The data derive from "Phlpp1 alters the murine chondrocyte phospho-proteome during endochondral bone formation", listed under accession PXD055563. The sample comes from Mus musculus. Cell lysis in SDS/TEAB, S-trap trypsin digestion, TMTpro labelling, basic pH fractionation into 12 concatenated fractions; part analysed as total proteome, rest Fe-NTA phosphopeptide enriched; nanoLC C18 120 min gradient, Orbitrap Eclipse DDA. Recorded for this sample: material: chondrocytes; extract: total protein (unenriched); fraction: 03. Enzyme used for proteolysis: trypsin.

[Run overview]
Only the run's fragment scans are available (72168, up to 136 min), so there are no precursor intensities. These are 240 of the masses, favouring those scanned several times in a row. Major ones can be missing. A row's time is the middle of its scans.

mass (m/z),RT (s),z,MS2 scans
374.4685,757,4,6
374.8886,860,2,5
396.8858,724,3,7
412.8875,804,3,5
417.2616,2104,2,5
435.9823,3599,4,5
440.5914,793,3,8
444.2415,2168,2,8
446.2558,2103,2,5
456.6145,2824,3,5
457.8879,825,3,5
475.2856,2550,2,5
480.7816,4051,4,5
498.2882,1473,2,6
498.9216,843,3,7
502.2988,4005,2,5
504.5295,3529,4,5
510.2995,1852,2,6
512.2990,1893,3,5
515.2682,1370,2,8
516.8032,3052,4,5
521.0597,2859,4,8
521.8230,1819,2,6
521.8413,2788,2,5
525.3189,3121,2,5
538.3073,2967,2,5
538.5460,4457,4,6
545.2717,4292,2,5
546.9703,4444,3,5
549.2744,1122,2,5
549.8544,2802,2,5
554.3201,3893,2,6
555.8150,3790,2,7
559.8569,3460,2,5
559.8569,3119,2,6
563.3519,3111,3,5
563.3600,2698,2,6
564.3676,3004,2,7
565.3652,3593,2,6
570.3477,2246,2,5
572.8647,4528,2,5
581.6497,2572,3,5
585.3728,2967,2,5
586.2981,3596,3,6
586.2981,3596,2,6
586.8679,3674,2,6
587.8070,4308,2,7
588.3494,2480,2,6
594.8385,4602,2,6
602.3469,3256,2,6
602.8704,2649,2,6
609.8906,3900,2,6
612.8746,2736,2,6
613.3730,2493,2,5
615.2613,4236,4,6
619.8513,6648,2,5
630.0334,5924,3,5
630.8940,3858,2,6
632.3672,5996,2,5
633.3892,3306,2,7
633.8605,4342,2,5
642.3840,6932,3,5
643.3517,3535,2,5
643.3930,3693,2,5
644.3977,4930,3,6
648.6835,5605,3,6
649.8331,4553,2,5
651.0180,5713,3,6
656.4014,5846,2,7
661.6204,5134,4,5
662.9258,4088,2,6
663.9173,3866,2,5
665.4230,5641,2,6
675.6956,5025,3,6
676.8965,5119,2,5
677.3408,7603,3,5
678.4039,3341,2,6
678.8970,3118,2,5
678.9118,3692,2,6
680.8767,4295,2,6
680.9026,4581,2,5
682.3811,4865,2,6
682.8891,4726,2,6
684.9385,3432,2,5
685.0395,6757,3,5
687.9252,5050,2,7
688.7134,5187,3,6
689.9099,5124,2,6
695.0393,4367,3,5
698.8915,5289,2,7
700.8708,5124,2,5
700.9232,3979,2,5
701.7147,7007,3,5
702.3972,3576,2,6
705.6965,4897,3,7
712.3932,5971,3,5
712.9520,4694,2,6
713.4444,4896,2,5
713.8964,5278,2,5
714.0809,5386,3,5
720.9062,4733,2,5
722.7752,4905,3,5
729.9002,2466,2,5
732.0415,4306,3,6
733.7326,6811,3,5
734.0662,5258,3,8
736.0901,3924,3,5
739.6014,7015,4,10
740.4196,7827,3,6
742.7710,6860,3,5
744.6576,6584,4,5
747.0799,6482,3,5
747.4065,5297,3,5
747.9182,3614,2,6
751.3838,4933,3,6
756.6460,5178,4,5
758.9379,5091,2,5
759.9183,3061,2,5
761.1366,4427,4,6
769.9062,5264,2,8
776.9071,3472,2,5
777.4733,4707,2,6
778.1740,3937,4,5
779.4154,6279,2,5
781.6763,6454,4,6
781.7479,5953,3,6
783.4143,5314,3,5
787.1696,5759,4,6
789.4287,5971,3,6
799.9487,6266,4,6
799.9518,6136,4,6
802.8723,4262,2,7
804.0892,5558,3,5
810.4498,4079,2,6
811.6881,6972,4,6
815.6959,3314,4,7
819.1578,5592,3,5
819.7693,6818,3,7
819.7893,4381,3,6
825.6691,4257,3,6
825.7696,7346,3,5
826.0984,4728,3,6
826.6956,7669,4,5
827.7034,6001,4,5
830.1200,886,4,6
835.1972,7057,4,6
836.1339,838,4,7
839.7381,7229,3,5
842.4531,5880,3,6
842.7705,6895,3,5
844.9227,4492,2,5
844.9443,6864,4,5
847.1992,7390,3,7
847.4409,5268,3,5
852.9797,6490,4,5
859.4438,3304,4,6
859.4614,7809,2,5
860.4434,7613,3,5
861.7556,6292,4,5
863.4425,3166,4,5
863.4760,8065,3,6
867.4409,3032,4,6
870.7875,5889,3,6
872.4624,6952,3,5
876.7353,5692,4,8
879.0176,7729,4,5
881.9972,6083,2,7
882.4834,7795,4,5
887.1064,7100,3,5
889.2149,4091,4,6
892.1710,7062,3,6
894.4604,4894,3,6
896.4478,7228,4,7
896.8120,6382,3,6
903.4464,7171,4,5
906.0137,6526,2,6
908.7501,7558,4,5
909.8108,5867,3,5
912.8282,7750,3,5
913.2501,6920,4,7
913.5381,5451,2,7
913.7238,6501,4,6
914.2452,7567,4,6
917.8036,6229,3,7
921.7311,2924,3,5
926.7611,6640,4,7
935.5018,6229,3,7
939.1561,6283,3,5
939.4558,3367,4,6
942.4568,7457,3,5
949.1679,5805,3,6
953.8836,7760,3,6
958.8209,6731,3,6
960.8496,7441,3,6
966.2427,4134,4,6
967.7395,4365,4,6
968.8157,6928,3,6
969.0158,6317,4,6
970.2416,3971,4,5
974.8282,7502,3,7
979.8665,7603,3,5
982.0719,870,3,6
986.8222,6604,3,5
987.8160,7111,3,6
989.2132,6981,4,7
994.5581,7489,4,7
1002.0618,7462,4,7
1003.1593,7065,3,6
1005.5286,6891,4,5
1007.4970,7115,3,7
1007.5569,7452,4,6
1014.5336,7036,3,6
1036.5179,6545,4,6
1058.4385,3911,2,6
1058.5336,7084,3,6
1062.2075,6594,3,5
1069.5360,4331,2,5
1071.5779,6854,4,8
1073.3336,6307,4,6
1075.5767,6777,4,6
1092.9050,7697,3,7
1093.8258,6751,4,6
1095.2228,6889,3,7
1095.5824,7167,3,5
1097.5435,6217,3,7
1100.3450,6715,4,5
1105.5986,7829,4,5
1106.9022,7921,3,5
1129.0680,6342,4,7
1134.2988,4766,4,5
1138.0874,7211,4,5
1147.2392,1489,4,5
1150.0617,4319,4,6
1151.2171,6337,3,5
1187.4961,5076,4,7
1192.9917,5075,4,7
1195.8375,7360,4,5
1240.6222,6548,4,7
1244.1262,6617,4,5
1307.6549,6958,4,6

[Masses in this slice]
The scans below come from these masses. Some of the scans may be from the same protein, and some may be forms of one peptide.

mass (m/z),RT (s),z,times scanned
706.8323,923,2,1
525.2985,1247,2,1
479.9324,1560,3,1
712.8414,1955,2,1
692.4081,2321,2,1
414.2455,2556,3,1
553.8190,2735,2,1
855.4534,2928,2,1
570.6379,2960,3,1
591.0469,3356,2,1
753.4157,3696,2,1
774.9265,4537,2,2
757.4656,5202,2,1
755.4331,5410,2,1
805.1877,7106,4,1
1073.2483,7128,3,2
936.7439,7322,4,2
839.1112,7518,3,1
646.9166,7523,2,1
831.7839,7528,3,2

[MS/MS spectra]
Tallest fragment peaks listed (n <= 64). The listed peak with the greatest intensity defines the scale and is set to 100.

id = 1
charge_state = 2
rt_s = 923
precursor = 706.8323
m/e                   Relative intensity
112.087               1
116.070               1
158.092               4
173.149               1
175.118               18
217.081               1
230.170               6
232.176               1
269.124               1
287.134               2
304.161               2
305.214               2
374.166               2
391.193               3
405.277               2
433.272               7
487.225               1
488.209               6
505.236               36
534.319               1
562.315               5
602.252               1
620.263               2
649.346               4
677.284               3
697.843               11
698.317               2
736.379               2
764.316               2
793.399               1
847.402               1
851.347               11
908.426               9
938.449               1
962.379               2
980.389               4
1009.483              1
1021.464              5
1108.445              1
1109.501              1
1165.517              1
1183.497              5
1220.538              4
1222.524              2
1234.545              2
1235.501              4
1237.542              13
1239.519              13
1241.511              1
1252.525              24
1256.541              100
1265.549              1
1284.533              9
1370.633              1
Ranking: {"[TMTpro]-QESSGDNSER": 0.99}
Fragment assignments:
505.236 → y4
175.118 → y1
851.347 → y8
908.426 → b6
433.272 → b1
488.209 → y4-17
562.315 → b2
980.389 → y9
158.092 → y1-17
1220.538 → b9-18
649.346 → b3
391.193 → y3
677.284 → y6
305.214 → cleaved tag
764.316 → y7
736.379 → b4
304.161 → y2
698.317 → precursor-17^2+
374.166 → y3-17
620.263 → y5
405.277 → a1
287.134 → y2-17
962.379 → y9-18
112.087 → Imm-R-17
602.252 → y5-18
1109.501 → b8
534.319 → a2
487.225 → y4-18
793.399 → b5

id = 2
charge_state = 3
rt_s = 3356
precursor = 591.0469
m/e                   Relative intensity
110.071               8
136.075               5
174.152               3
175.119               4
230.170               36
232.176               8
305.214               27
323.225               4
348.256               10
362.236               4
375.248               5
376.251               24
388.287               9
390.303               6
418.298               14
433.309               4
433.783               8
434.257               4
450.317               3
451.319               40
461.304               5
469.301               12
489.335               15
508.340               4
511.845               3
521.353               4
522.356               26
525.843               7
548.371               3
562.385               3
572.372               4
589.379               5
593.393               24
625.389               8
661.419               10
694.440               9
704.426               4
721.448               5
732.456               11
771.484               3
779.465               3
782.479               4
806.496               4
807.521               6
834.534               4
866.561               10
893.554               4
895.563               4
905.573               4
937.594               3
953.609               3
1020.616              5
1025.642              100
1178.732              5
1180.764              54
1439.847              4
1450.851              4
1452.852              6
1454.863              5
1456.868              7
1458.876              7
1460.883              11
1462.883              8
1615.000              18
Ranking: {"[TMTpro]-K[TMTpro]EALQAAK[TMTpro]": 0.99}
Fragment assignments:
451.319 → y1
305.214 → cleaved tag
522.356 → y2
593.393 → y3
469.301 → b3^2+
866.561 → b2
433.783 → b2^2+
625.389 → b6^2+
525.843 → b4^2+
721.448 → y4
1178.732 → b5
834.534 → y5
433.309 → y1-18
704.426 → y4-17
905.573 → y6
937.594 → b3

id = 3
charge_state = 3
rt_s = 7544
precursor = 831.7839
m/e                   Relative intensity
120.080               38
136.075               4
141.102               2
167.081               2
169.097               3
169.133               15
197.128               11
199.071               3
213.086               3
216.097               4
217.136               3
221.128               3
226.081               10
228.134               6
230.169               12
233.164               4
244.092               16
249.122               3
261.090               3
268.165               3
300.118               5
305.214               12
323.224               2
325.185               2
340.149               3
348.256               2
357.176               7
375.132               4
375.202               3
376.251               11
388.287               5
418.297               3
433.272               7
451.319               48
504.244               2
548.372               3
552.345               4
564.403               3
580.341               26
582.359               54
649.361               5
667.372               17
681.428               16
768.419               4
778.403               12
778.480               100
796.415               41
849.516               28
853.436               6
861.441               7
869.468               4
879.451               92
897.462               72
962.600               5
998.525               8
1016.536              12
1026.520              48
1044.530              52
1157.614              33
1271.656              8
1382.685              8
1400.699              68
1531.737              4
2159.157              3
Ranking: {"[TMTpro]-AGFSETFLNEMIAPVMK[TMTpro]": 0.99}
Fragment assignments:
778.480 → y4
879.451 → b6-18
897.462 → b6
1400.699 → b10
582.359 → y2
1044.530 → b7
451.319 → y1
1026.520 → b7-18
796.415 → b5
120.080 → Imm-F
1157.614 → b8
849.516 → y5
580.341 → b3
667.372 → b4
244.092 → int(NE)
681.428 → y3
169.133 → int(PV-28)
1016.536 → a7
305.214 → cleaved tag
778.403 → b5-18
376.251 → b1
197.128 → int(PV)
226.081 → int(NE-18)
1271.656 → b9
1382.685 → b10-18
433.272 → b2
357.176 → int(LNE)
228.134 → int(LN)
649.361 → b4-18
962.600 → y6
375.132 → int(NEM)
1531.737 → b11
552.345 → a3
768.419 → a5
216.097 → int(NE-28)
869.468 → a6
221.128 → int(TF-28)
169.097 → int(AP)
375.202 → int(FLN)
261.090 → int(EM)
249.122 → int(TF)
268.165 → int(APV)
348.256 → a1
504.244 → int(FLNE)
141.102 → int(AP-28)

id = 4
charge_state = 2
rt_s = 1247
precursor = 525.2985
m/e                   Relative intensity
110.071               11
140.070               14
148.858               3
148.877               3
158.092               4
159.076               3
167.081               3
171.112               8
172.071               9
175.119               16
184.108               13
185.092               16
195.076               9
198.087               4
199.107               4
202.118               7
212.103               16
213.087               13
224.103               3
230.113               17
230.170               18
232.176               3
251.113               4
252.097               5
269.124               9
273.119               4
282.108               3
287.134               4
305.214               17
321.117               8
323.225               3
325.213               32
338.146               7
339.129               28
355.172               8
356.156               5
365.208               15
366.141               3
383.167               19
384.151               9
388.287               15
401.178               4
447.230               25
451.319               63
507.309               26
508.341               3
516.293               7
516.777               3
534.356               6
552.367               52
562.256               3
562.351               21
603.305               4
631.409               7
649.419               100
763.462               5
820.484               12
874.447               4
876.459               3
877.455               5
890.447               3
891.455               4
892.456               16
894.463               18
Ranking: {"QTGNPTK[TMTpro]": 0.99}
Fragment assignments:
649.419 → y3
451.319 → y1
552.367 → y2
383.167 → b4-18
230.113 → b2
305.214 → cleaved tag
212.103 → b2-18
213.087 → b2-17
820.484 → y5
172.071 → int(GN)
269.124 → b3-18
384.151 → b4-17
171.112 → int(PT-28)
516.293 → precursor-18^2+
631.409 → y3-18
202.118 → a2
534.356 → y2-18
763.462 → y4
199.107 → int(PT)
401.178 → b4
273.119 → int(TGN)
287.134 → b3
159.076 → int(TG)

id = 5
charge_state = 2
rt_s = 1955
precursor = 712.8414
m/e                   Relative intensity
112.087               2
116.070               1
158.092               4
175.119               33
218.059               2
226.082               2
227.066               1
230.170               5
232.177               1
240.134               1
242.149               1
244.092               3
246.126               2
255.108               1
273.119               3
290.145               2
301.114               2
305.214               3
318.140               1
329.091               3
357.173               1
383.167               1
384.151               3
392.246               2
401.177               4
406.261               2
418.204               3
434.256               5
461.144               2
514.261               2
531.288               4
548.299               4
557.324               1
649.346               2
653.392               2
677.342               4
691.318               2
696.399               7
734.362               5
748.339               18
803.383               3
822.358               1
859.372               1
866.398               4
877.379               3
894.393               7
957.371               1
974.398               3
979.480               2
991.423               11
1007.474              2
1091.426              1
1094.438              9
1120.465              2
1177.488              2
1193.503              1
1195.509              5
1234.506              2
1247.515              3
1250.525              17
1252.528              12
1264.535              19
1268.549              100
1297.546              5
Ranking: {"[TMTpro]-ENEGC[Carbamidomethyl]LQDR": 0.99}
Fragment assignments:
175.119 → y1
748.339 → y6
991.423 → y8
894.393 → b5
734.362 → b4
434.256 → b1
548.299 → b2
677.342 → b3
401.177 → y3-17
866.398 → a5
158.092 → y1-17
531.288 → y4
273.119 → y2-17
877.379 → y7
305.214 → cleaved tag
418.204 → y3
974.398 → y8-17
301.114 → int(NEG)
290.145 → y2
406.261 → a1
649.346 → a3
691.318 → y5
1007.474 → b6
112.087 → Imm-R-17
461.144 → int(NEGC[Carbamidomethyl])
979.480 → a6
514.261 → y4-17
859.372 → y7-18

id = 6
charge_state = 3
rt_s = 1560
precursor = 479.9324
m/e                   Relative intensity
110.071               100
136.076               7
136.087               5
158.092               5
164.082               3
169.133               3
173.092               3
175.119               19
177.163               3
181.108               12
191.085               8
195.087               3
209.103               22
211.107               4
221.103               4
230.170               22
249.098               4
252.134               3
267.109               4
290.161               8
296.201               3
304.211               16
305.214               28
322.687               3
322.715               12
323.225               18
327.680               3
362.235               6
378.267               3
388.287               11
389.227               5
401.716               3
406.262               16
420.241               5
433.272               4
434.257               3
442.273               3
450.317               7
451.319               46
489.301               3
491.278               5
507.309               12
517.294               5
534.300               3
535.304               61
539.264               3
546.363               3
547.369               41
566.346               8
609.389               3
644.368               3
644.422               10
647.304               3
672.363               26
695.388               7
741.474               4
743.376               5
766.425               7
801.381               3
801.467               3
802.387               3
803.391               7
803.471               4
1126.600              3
Ranking: {"[TMTpro]-TEHAEDK[TMTpro]": 0.90}
Fragment assignments:
110.071 → Imm-H
535.304 → b2
451.319 → y1
305.214 → cleaved tag
672.363 → b3
209.103 → int(HA)
406.262 → b1
181.108 → int(HA-28)
507.309 → a2
566.346 → y2
766.425 → y4
695.388 → y3
517.294 → b2-18
267.109 → int(EH)
249.098 → int(EH-18)
378.267 → a1
644.368 → a3
327.680 → b3-18^2+

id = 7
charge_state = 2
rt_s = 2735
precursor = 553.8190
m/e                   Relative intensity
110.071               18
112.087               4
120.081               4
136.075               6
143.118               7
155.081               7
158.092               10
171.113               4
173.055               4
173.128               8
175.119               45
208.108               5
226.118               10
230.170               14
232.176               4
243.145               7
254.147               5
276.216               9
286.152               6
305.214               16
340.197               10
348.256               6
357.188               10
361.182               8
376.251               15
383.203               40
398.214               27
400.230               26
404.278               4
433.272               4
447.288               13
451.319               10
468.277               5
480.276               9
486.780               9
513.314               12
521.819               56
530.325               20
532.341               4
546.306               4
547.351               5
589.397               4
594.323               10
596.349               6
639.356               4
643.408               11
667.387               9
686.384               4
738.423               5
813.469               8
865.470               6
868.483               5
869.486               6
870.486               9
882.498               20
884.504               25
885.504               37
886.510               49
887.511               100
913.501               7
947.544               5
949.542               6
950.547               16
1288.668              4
Ranking: {"[TMTpro]-AAM[Oxidation]LPGAR": 0.99}
Fragment assignments:
521.819 → precursor-64^2+
175.119 → y1
383.203 → y4-17
400.230 → y4
530.325 → b3-64
305.214 → cleaved tag
376.251 → b1
447.288 → b2
513.314 → y5
643.408 → b4-64
158.092 → y1-17
226.118 → int(PGA)
594.323 → b3
667.387 → y7-64
286.152 → y3-17
348.256 → a1
596.349 → y6-64
112.087 → Imm-R-17

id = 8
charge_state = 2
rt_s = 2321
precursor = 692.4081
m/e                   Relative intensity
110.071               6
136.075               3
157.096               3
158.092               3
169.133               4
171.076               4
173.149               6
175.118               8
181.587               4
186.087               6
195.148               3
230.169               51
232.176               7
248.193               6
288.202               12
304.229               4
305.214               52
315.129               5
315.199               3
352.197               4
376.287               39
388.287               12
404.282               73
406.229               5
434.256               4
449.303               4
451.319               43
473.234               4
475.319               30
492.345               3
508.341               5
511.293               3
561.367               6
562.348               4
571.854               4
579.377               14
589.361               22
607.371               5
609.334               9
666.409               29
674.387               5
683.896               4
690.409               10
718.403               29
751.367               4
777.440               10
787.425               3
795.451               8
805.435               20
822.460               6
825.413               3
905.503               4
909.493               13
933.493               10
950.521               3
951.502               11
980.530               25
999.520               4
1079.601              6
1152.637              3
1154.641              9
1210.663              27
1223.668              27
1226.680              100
Ranking: {"[TMTpro]-VANESQK[TMTpro]": 0.99}
Fragment assignments:
404.282 → b1
305.214 → cleaved tag
451.319 → y1
376.287 → a1
475.319 → b2
718.403 → b4
666.409 → y3
980.530 → y6
589.361 → b3
805.435 → b5
579.377 → y2
909.493 → y5
690.409 → a4
933.493 → b6
777.440 → y4-18
795.451 → y4
561.367 → a3
186.087 → int(AN)
315.129 → int(ANE)
562.348 → y2-17
683.896 → precursor-17^2+
905.503 → a6
158.092 → int(AN-28)
787.425 → b5-18

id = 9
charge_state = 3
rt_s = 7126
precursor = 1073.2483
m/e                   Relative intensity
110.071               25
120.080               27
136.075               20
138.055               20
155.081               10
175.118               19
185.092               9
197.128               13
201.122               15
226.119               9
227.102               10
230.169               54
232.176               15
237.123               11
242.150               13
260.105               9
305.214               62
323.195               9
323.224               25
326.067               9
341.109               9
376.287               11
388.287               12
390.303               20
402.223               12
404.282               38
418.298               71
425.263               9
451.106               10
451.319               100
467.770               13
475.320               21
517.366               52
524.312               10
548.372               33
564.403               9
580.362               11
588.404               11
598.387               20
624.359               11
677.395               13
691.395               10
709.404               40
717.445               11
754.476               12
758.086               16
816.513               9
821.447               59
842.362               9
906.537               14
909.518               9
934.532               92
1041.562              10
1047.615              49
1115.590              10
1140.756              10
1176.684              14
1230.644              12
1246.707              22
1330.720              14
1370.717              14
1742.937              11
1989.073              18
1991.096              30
Ranking: {"[TMTpro]-IVC[Carbamidomethyl]SGLLQASSSNLISGSVMSIEEK[TMTpro]": 0.99}
Fragment assignments:
451.319 → y1
934.532 → b6
418.298 → b1
305.214 → cleaved tag
821.447 → b5
517.366 → b2
1047.615 → b7
709.404 → y3
1246.707 → b9
390.303 → a1
201.122 → int(IS)
1370.717 → y10
906.537 → a6
677.395 → b3
242.150 → int(LQ)
580.362 → y2
691.395 → y3-18
260.105 → int(VC[Carbamidomethyl])
909.518 → y5

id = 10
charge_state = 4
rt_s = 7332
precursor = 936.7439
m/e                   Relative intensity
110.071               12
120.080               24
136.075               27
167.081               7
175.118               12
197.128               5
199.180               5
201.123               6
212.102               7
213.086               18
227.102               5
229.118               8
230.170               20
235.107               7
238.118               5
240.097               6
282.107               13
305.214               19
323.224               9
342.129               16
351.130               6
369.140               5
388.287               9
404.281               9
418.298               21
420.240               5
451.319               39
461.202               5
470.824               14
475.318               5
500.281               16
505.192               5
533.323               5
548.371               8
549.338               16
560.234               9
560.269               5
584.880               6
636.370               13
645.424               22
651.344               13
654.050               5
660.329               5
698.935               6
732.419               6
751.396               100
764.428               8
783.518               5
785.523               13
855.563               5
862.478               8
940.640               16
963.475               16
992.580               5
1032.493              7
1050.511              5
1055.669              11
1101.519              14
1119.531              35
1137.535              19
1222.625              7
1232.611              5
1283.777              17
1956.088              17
Ranking: {"[TMTpro]-LMSDPDSSIIDFYPEDFAIDLN[Deamidated]GK[TMTpro]K[TMTpro]": 0.99}
Fragment assignments:
751.396 → b4
451.319 → y1
1119.531 → b8-18
136.075 → Imm-Y
120.080 → Imm-F
418.298 → b1
1137.535 → b8
305.214 → cleaved tag
213.086 → int(DP)
1956.088 → y12
1283.777 → y6
549.338 → b2
940.640 → y3
963.475 → b6
342.129 → int(PED)
470.824 → y3^2+
636.370 → b3
1055.669 → y4
560.234 → int(PEDFA)
229.118 → int(ID)
1032.493 → b7-18
584.880 → y5^2+
698.935 → y7^2+
201.123 → int(SI)
1232.611 → b9-18
227.102 → int(PE)
1050.511 → b7
505.192 → int(YPED)

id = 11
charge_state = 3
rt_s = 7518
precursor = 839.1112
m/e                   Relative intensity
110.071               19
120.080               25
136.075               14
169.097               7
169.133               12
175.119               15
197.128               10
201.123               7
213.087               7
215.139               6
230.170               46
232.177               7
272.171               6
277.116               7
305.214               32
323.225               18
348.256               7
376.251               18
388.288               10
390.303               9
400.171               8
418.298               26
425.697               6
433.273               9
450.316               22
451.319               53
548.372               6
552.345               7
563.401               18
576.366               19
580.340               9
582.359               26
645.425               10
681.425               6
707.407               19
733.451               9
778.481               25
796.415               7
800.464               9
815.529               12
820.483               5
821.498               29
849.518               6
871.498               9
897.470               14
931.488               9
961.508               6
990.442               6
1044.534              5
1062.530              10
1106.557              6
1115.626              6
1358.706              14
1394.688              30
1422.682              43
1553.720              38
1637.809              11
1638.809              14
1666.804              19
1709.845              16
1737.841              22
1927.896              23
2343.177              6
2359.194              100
Against scan 3, this peptide measures about 21.98 Da heavier. The peaks in common include that scan's b5, b6, b7, y1, y2, y3, y4 and y5. Moved by the same mass: scan 3's b10 to 1422.682, b11 to 1553.720.
Ranking: {"[TMTpro]-AGFSETFLNEMIAPVMK[TMTpro] with a sodium ion in place of a proton (+21.982 Da); the site is not settled": 0.90}
Fragment assignments:
451.319 → y1
1422.682 → b10
1553.720 → b11
305.214 → cleaved tag
1394.688 → a10
582.359 → y2
120.080 → Imm-F
778.481 → y4
1737.841 → b13
1666.804 → b12
376.251 → b1
1709.845 → a13
897.470 → b6
1638.809 → a12
1358.706 → y9
433.273 → b2
580.340 → b3
796.415 → b5
348.256 → a1
552.345 → a3
849.518 → y5
681.425 → y3
1044.534 → b7

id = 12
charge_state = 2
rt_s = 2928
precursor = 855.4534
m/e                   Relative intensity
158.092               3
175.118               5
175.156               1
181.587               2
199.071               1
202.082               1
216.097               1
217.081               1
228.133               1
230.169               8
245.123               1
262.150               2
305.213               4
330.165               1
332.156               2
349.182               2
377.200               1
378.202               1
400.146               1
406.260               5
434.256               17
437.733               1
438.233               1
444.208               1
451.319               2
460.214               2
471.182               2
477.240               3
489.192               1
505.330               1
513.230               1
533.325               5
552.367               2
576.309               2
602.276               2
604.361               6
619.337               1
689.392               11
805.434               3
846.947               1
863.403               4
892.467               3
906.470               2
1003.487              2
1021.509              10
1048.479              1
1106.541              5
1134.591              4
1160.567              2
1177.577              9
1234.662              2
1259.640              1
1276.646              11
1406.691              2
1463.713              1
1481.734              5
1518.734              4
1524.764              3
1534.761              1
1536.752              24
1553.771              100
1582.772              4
Ranking: {"[TMTpro]-EVASNSELVQSSR": 0.99}
Fragment assignments:
434.256 → b1
689.392 → y6
1276.646 → y12
1021.509 → b7
1177.577 → y11
604.361 → b3
175.118 → y1
406.260 → a1
533.325 → b2
1106.541 → y10
305.213 → cleaved tag
1134.591 → b8
477.240 → y4
805.434 → b5
158.092 → y1-17
892.467 → b6
349.182 → y3
576.309 → y5
262.150 → y2
332.156 → y3-17
460.214 → y4-17
444.208 → int(NSEL)
505.330 → a2
245.123 → y2-17
330.165 → int(SEL)

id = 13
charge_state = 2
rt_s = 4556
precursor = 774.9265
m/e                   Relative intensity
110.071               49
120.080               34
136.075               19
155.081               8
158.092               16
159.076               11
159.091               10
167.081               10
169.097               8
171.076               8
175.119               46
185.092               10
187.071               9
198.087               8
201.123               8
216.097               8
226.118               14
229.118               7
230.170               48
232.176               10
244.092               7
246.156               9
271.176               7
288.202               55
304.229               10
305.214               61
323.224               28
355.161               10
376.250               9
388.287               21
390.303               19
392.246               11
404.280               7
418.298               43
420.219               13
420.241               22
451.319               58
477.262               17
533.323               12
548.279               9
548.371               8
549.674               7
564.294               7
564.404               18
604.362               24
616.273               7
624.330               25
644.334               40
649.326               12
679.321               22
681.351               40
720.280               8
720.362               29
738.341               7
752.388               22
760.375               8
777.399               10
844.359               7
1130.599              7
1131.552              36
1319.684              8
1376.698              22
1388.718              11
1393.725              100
Ranking: no confident match

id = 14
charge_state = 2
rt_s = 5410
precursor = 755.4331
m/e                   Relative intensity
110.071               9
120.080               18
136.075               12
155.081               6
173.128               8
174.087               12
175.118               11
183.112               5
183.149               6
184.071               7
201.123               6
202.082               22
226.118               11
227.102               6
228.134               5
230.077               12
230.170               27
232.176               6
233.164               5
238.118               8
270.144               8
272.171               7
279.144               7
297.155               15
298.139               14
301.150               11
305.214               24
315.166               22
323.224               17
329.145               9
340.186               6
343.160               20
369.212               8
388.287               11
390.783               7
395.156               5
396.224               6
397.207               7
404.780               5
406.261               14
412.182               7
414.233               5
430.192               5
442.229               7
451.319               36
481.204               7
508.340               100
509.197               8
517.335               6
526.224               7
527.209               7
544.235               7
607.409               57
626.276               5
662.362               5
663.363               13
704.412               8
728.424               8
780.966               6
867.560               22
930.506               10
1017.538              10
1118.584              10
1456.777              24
Ranking: {"NSLGGDVLFVGK[TMTpro]": 0.99}
Fragment assignments:
508.340 → y2
607.409 → y3
451.319 → y1
305.214 → cleaved tag
867.560 → y5
315.166 → b3
202.082 → b2
343.160 → int(LGGD)
120.080 → Imm-F
297.155 → b3-18
298.139 → b3-17
174.087 → a2
230.077 → int(GGD)
329.145 → int(GGDV)
173.128 → int(SL-28)
412.182 → b5-17
527.209 → b6-17
184.071 → b2-18
526.224 → b6-18
544.235 → b6
201.123 → int(SL)
626.276 → b7-17
183.112 → int(SL-18)
228.134 → int(LGG)

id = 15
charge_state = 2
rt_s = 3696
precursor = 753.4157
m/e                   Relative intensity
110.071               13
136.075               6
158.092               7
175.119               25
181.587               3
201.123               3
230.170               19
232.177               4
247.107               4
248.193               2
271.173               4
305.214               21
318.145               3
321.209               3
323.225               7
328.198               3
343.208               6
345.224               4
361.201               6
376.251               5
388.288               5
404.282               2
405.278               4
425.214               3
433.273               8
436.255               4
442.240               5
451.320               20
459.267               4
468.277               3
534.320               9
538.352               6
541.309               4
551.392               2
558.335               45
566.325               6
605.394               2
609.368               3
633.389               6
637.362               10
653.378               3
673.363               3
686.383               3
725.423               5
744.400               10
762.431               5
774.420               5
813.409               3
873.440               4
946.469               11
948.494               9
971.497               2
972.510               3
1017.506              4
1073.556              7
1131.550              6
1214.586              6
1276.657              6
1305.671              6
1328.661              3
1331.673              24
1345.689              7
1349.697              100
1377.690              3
Ranking: {"[TMTpro]-QTVEADVNGLR": 0.99}
Fragment assignments:
558.335 → y5
175.119 → y1
305.214 → cleaved tag
744.400 → y7
534.320 → b2
948.494 → b6
433.273 → b1
1073.556 → y10
158.092 → y1-17
633.389 → b3
762.431 → b4
442.240 → y4-17
873.440 → y8
345.224 → y3
541.309 → y5-17
459.267 → y4
405.278 → a1
271.173 → y2-17
328.198 → y3-17
972.510 → y9
673.363 → y6
605.394 → a3

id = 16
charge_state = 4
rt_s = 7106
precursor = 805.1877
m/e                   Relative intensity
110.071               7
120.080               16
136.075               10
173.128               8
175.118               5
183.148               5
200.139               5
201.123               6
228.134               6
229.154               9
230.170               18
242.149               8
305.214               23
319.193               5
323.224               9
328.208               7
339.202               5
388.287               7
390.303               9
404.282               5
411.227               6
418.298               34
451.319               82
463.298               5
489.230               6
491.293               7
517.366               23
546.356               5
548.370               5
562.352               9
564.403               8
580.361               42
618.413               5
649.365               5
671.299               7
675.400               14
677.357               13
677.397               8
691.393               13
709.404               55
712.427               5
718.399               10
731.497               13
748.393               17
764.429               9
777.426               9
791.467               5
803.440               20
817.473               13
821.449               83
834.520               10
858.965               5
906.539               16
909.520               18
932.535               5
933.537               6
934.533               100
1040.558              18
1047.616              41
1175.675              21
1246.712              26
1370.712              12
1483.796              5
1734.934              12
Same neutral mass as scan 9, at another charge and at about the same time. Recurring here: scan 9's b6, b7, b9, y1, y2, y3, y5 and y10.
Ranking: {"[TMTpro]-IVC[Carbamidomethyl]SGLLQASSSNLISGSVMSIEEK[TMTpro]": 0.99}
Fragment assignments:
934.533 → b6
821.449 → b5
451.319 → y1
709.404 → y3
580.361 → y2
1047.616 → b7
418.298 → b1
1246.712 → b9
517.366 → b2
305.214 → cleaved tag
1175.675 → b8
803.440 → b5-18
1040.558 → y6
909.520 → y5
906.539 → a6
691.393 → y3-18
1734.934 → b14
1370.712 → y10
390.303 → a1
562.352 → y2-18
764.429 → b4
173.128 → int(IS-28)
677.397 → b3
242.149 → int(LQ)
201.123 → int(IS)
228.134 → int(NL)
200.139 → int(NL-28)
1483.796 → y11

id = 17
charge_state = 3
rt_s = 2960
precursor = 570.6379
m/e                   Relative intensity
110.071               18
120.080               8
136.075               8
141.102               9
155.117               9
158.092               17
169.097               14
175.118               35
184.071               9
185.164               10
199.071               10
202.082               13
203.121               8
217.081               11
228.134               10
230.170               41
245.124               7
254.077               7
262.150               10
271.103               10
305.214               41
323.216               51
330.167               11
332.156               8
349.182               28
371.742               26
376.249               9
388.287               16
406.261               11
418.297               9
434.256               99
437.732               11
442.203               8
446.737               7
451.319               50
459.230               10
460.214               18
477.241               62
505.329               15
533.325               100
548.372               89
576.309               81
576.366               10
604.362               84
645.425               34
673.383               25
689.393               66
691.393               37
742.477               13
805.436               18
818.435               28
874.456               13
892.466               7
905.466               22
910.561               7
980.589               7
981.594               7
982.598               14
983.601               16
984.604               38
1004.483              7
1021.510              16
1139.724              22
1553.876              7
Same neutral mass as scan 12, in a different charge state. The peaks in common include that scan's b6, b7, y1, y2, y3, y4, y5 and y6.
Ranking: {"[TMTpro]-EVASNSELVQSSR": 0.99}
Fragment assignments:
533.325 → b2
434.256 → b1
604.362 → b3
576.309 → y5
689.393 → y6
477.241 → y4
305.214 → cleaved tag
691.393 → b4
175.118 → y1
818.435 → y7
349.182 → y3
673.383 → b4-18
905.466 → y8
460.214 → y4-17
805.436 → b5
158.092 → y1-17
1021.510 → b7
505.329 → a2
874.456 → b6-18
202.082 → int(SN)
406.261 → a1
217.081 → int(SE)
330.167 → int(SEL)
459.230 → y4-18
199.071 → int(SE-18)
262.150 → y2
228.134 → int(VQ)
576.366 → a3
184.071 → int(SN-18)
332.156 → y3-17
1004.483 → b7-17
245.124 → y2-17
892.466 → b6

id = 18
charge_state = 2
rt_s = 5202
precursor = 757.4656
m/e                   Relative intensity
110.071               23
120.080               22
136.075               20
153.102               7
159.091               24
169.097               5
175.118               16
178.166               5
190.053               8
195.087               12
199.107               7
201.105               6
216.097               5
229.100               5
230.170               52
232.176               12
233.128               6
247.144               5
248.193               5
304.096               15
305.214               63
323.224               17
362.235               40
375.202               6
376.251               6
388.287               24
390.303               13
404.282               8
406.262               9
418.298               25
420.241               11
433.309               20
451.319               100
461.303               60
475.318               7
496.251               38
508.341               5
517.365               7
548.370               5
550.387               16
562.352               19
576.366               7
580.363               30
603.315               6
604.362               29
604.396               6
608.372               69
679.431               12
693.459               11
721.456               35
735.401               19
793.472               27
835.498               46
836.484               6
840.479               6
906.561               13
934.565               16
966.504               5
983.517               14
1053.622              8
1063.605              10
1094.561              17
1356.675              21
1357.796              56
Ranking: {"[TMTpro]-GVFINVEK[TMTpro]": 0.99}
Fragment assignments:
451.319 → y1
608.372 → b3
305.214 → cleaved tag
461.303 → b2
835.498 → b5
362.235 → b1
721.456 → b4
580.363 → y2
793.472 → y4
120.080 → Imm-F
433.309 → a2
562.352 → y2-18
934.565 → b6
906.561 → y5
679.431 → y3
693.459 → a4
1063.605 → b7
1053.622 → y6
375.202 → int(FIN)
247.144 → int(VF)

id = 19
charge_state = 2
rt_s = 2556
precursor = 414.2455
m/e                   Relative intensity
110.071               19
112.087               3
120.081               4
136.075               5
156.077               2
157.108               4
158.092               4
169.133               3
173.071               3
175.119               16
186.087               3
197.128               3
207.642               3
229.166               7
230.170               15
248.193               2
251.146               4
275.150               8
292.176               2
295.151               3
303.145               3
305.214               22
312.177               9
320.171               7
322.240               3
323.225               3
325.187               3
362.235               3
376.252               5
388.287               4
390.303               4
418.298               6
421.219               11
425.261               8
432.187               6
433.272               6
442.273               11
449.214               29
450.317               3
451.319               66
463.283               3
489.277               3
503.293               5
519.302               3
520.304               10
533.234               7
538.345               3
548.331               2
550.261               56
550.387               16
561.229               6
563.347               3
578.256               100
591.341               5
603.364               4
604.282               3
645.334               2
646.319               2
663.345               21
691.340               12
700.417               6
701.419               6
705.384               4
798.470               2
Ranking: unassigned

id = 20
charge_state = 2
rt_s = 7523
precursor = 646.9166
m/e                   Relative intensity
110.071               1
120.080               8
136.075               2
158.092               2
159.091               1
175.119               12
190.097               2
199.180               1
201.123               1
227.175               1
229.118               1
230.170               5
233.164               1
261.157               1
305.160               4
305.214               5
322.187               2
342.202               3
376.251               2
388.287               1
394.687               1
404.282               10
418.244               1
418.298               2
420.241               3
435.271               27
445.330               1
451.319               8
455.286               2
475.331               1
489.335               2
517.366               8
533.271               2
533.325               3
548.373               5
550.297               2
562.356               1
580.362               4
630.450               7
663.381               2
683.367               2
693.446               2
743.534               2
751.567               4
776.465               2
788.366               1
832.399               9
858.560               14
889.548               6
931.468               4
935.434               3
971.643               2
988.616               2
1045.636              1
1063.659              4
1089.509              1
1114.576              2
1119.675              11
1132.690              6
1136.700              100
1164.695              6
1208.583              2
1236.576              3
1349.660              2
Ranking: {"[TMTpro]-VIILDLFR": 0.99}
Fragment assignments:
435.271 → y3
858.560 → b5
175.119 → y1
404.282 → b1
517.366 → b2
120.080 → Imm-F
630.450 → b3
889.548 → y7
305.214 → cleaved tag
305.160 → y2-17
342.202 → int(ILD)
158.092 → y1-17
776.465 → y6
322.187 → y2
455.286 → int(IILD)
743.534 → b4
550.297 → y4
971.643 → b6
663.381 → y5
533.271 → y4-17
418.244 → y3-17

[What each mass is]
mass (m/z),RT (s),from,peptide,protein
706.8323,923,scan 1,[TMTpro]-QESSGDNSER,Prune2
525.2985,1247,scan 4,QTGNPTK[TMTpro],Pcyox1
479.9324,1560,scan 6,[TMTpro]-TEHAEDK[TMTpro],Prune2
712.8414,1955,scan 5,[TMTpro]-ENEGC[Carbamidomethyl]LQDR,Ankle2
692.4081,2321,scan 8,[TMTpro]-VANESQK[TMTpro],Exoc1
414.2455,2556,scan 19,unassigned,-
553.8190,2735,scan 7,[TMTpro]-AAM[Oxidation]LPGAR,Xrn2
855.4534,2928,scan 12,[TMTpro]-EVASNSELVQSSR,"KRT16 of Homo sapiens (or a close relative), a contaminant"
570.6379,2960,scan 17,[TMTpro]-EVASNSELVQSSR,"KRT16 of Homo sapiens (or a close relative), a contaminant"
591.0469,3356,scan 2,[TMTpro]-K[TMTpro]EALQAAK[TMTpro],Ankle2
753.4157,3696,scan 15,[TMTpro]-QTVEADVNGLR,"KRT16 of Homo sapiens (or a close relative), a contaminant"
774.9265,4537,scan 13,unassigned,-
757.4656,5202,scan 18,[TMTpro]-GVFINVEK[TMTpro],Exoc1
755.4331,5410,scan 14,NSLGGDVLFVGK[TMTpro],Xrn2
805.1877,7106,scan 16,[TMTpro]-IVC[Carbamidomethyl]SGLLQASSSNLISGSVMSIEEK[TMTpro],Pcyox1
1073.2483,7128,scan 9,[TMTpro]-IVC[Carbamidomethyl]SGLLQASSSNLISGSVMSIEEK[TMTpro],Pcyox1
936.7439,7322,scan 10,[TMTpro]-LMSDPDSSIIDFYPEDFAIDLN[Deamidated]GK[TMTpro]K[TMTpro],Xrn2
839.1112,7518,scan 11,"[TMTpro]-AGFSETFLNEMIAPVMK[TMTpro] plus a sodium ion in place of a proton (+21.982 Da), site not determined",Pcyox1
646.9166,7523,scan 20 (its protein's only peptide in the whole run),[TMTpro]-VIILDLFR,Slc22a4 (rests on one peptide)
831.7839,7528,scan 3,[TMTpro]-AGFSETFLNEMIAPVMK[TMTpro],Pcyox1

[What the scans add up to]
- Scans 1 and 6: 2 peptides of Protein prune homolog 2 (Prune2, Q52KR3). These scans cover residues 571-580 and 1054-1060 of its 3084 residues.
- Scans 2 and 5: 2 peptides of Ankyrin repeat and LEM domain-containing protein 2 (Ankle2, Q6P1H6). These scans cover residues 230-237 and 625-633 of its 964 residues.
- Scans 3, 4, 9, 11 and 16: 3 peptides of Prenylcysteine oxidase 1 (Pcyox1, Q9CQF9). These scans cover residues 206-222, 256-280 and 285-291 of its 505 residues.
- Scans 7, 10 and 14: 3 peptides of 5'-3' exoribonuclease 2 (Xrn2, Q9DBR1). These scans cover residues 617-641, 677-688 and 768-775 of its 951 residues.
- Scans 8 and 18: 2 peptides of Exocyst complex component 1 (Exoc1, Q8R3S6). These scans cover residues 708-722 of its 894 residues.
- Scans 12, 15 and 17: 2 peptides of Keratin, type I cytoskeletal 16 (KRT16, P08779, Homo sapiens), a common contaminant. These scans cover residues 214-224 and 318-330 of its 473 residues.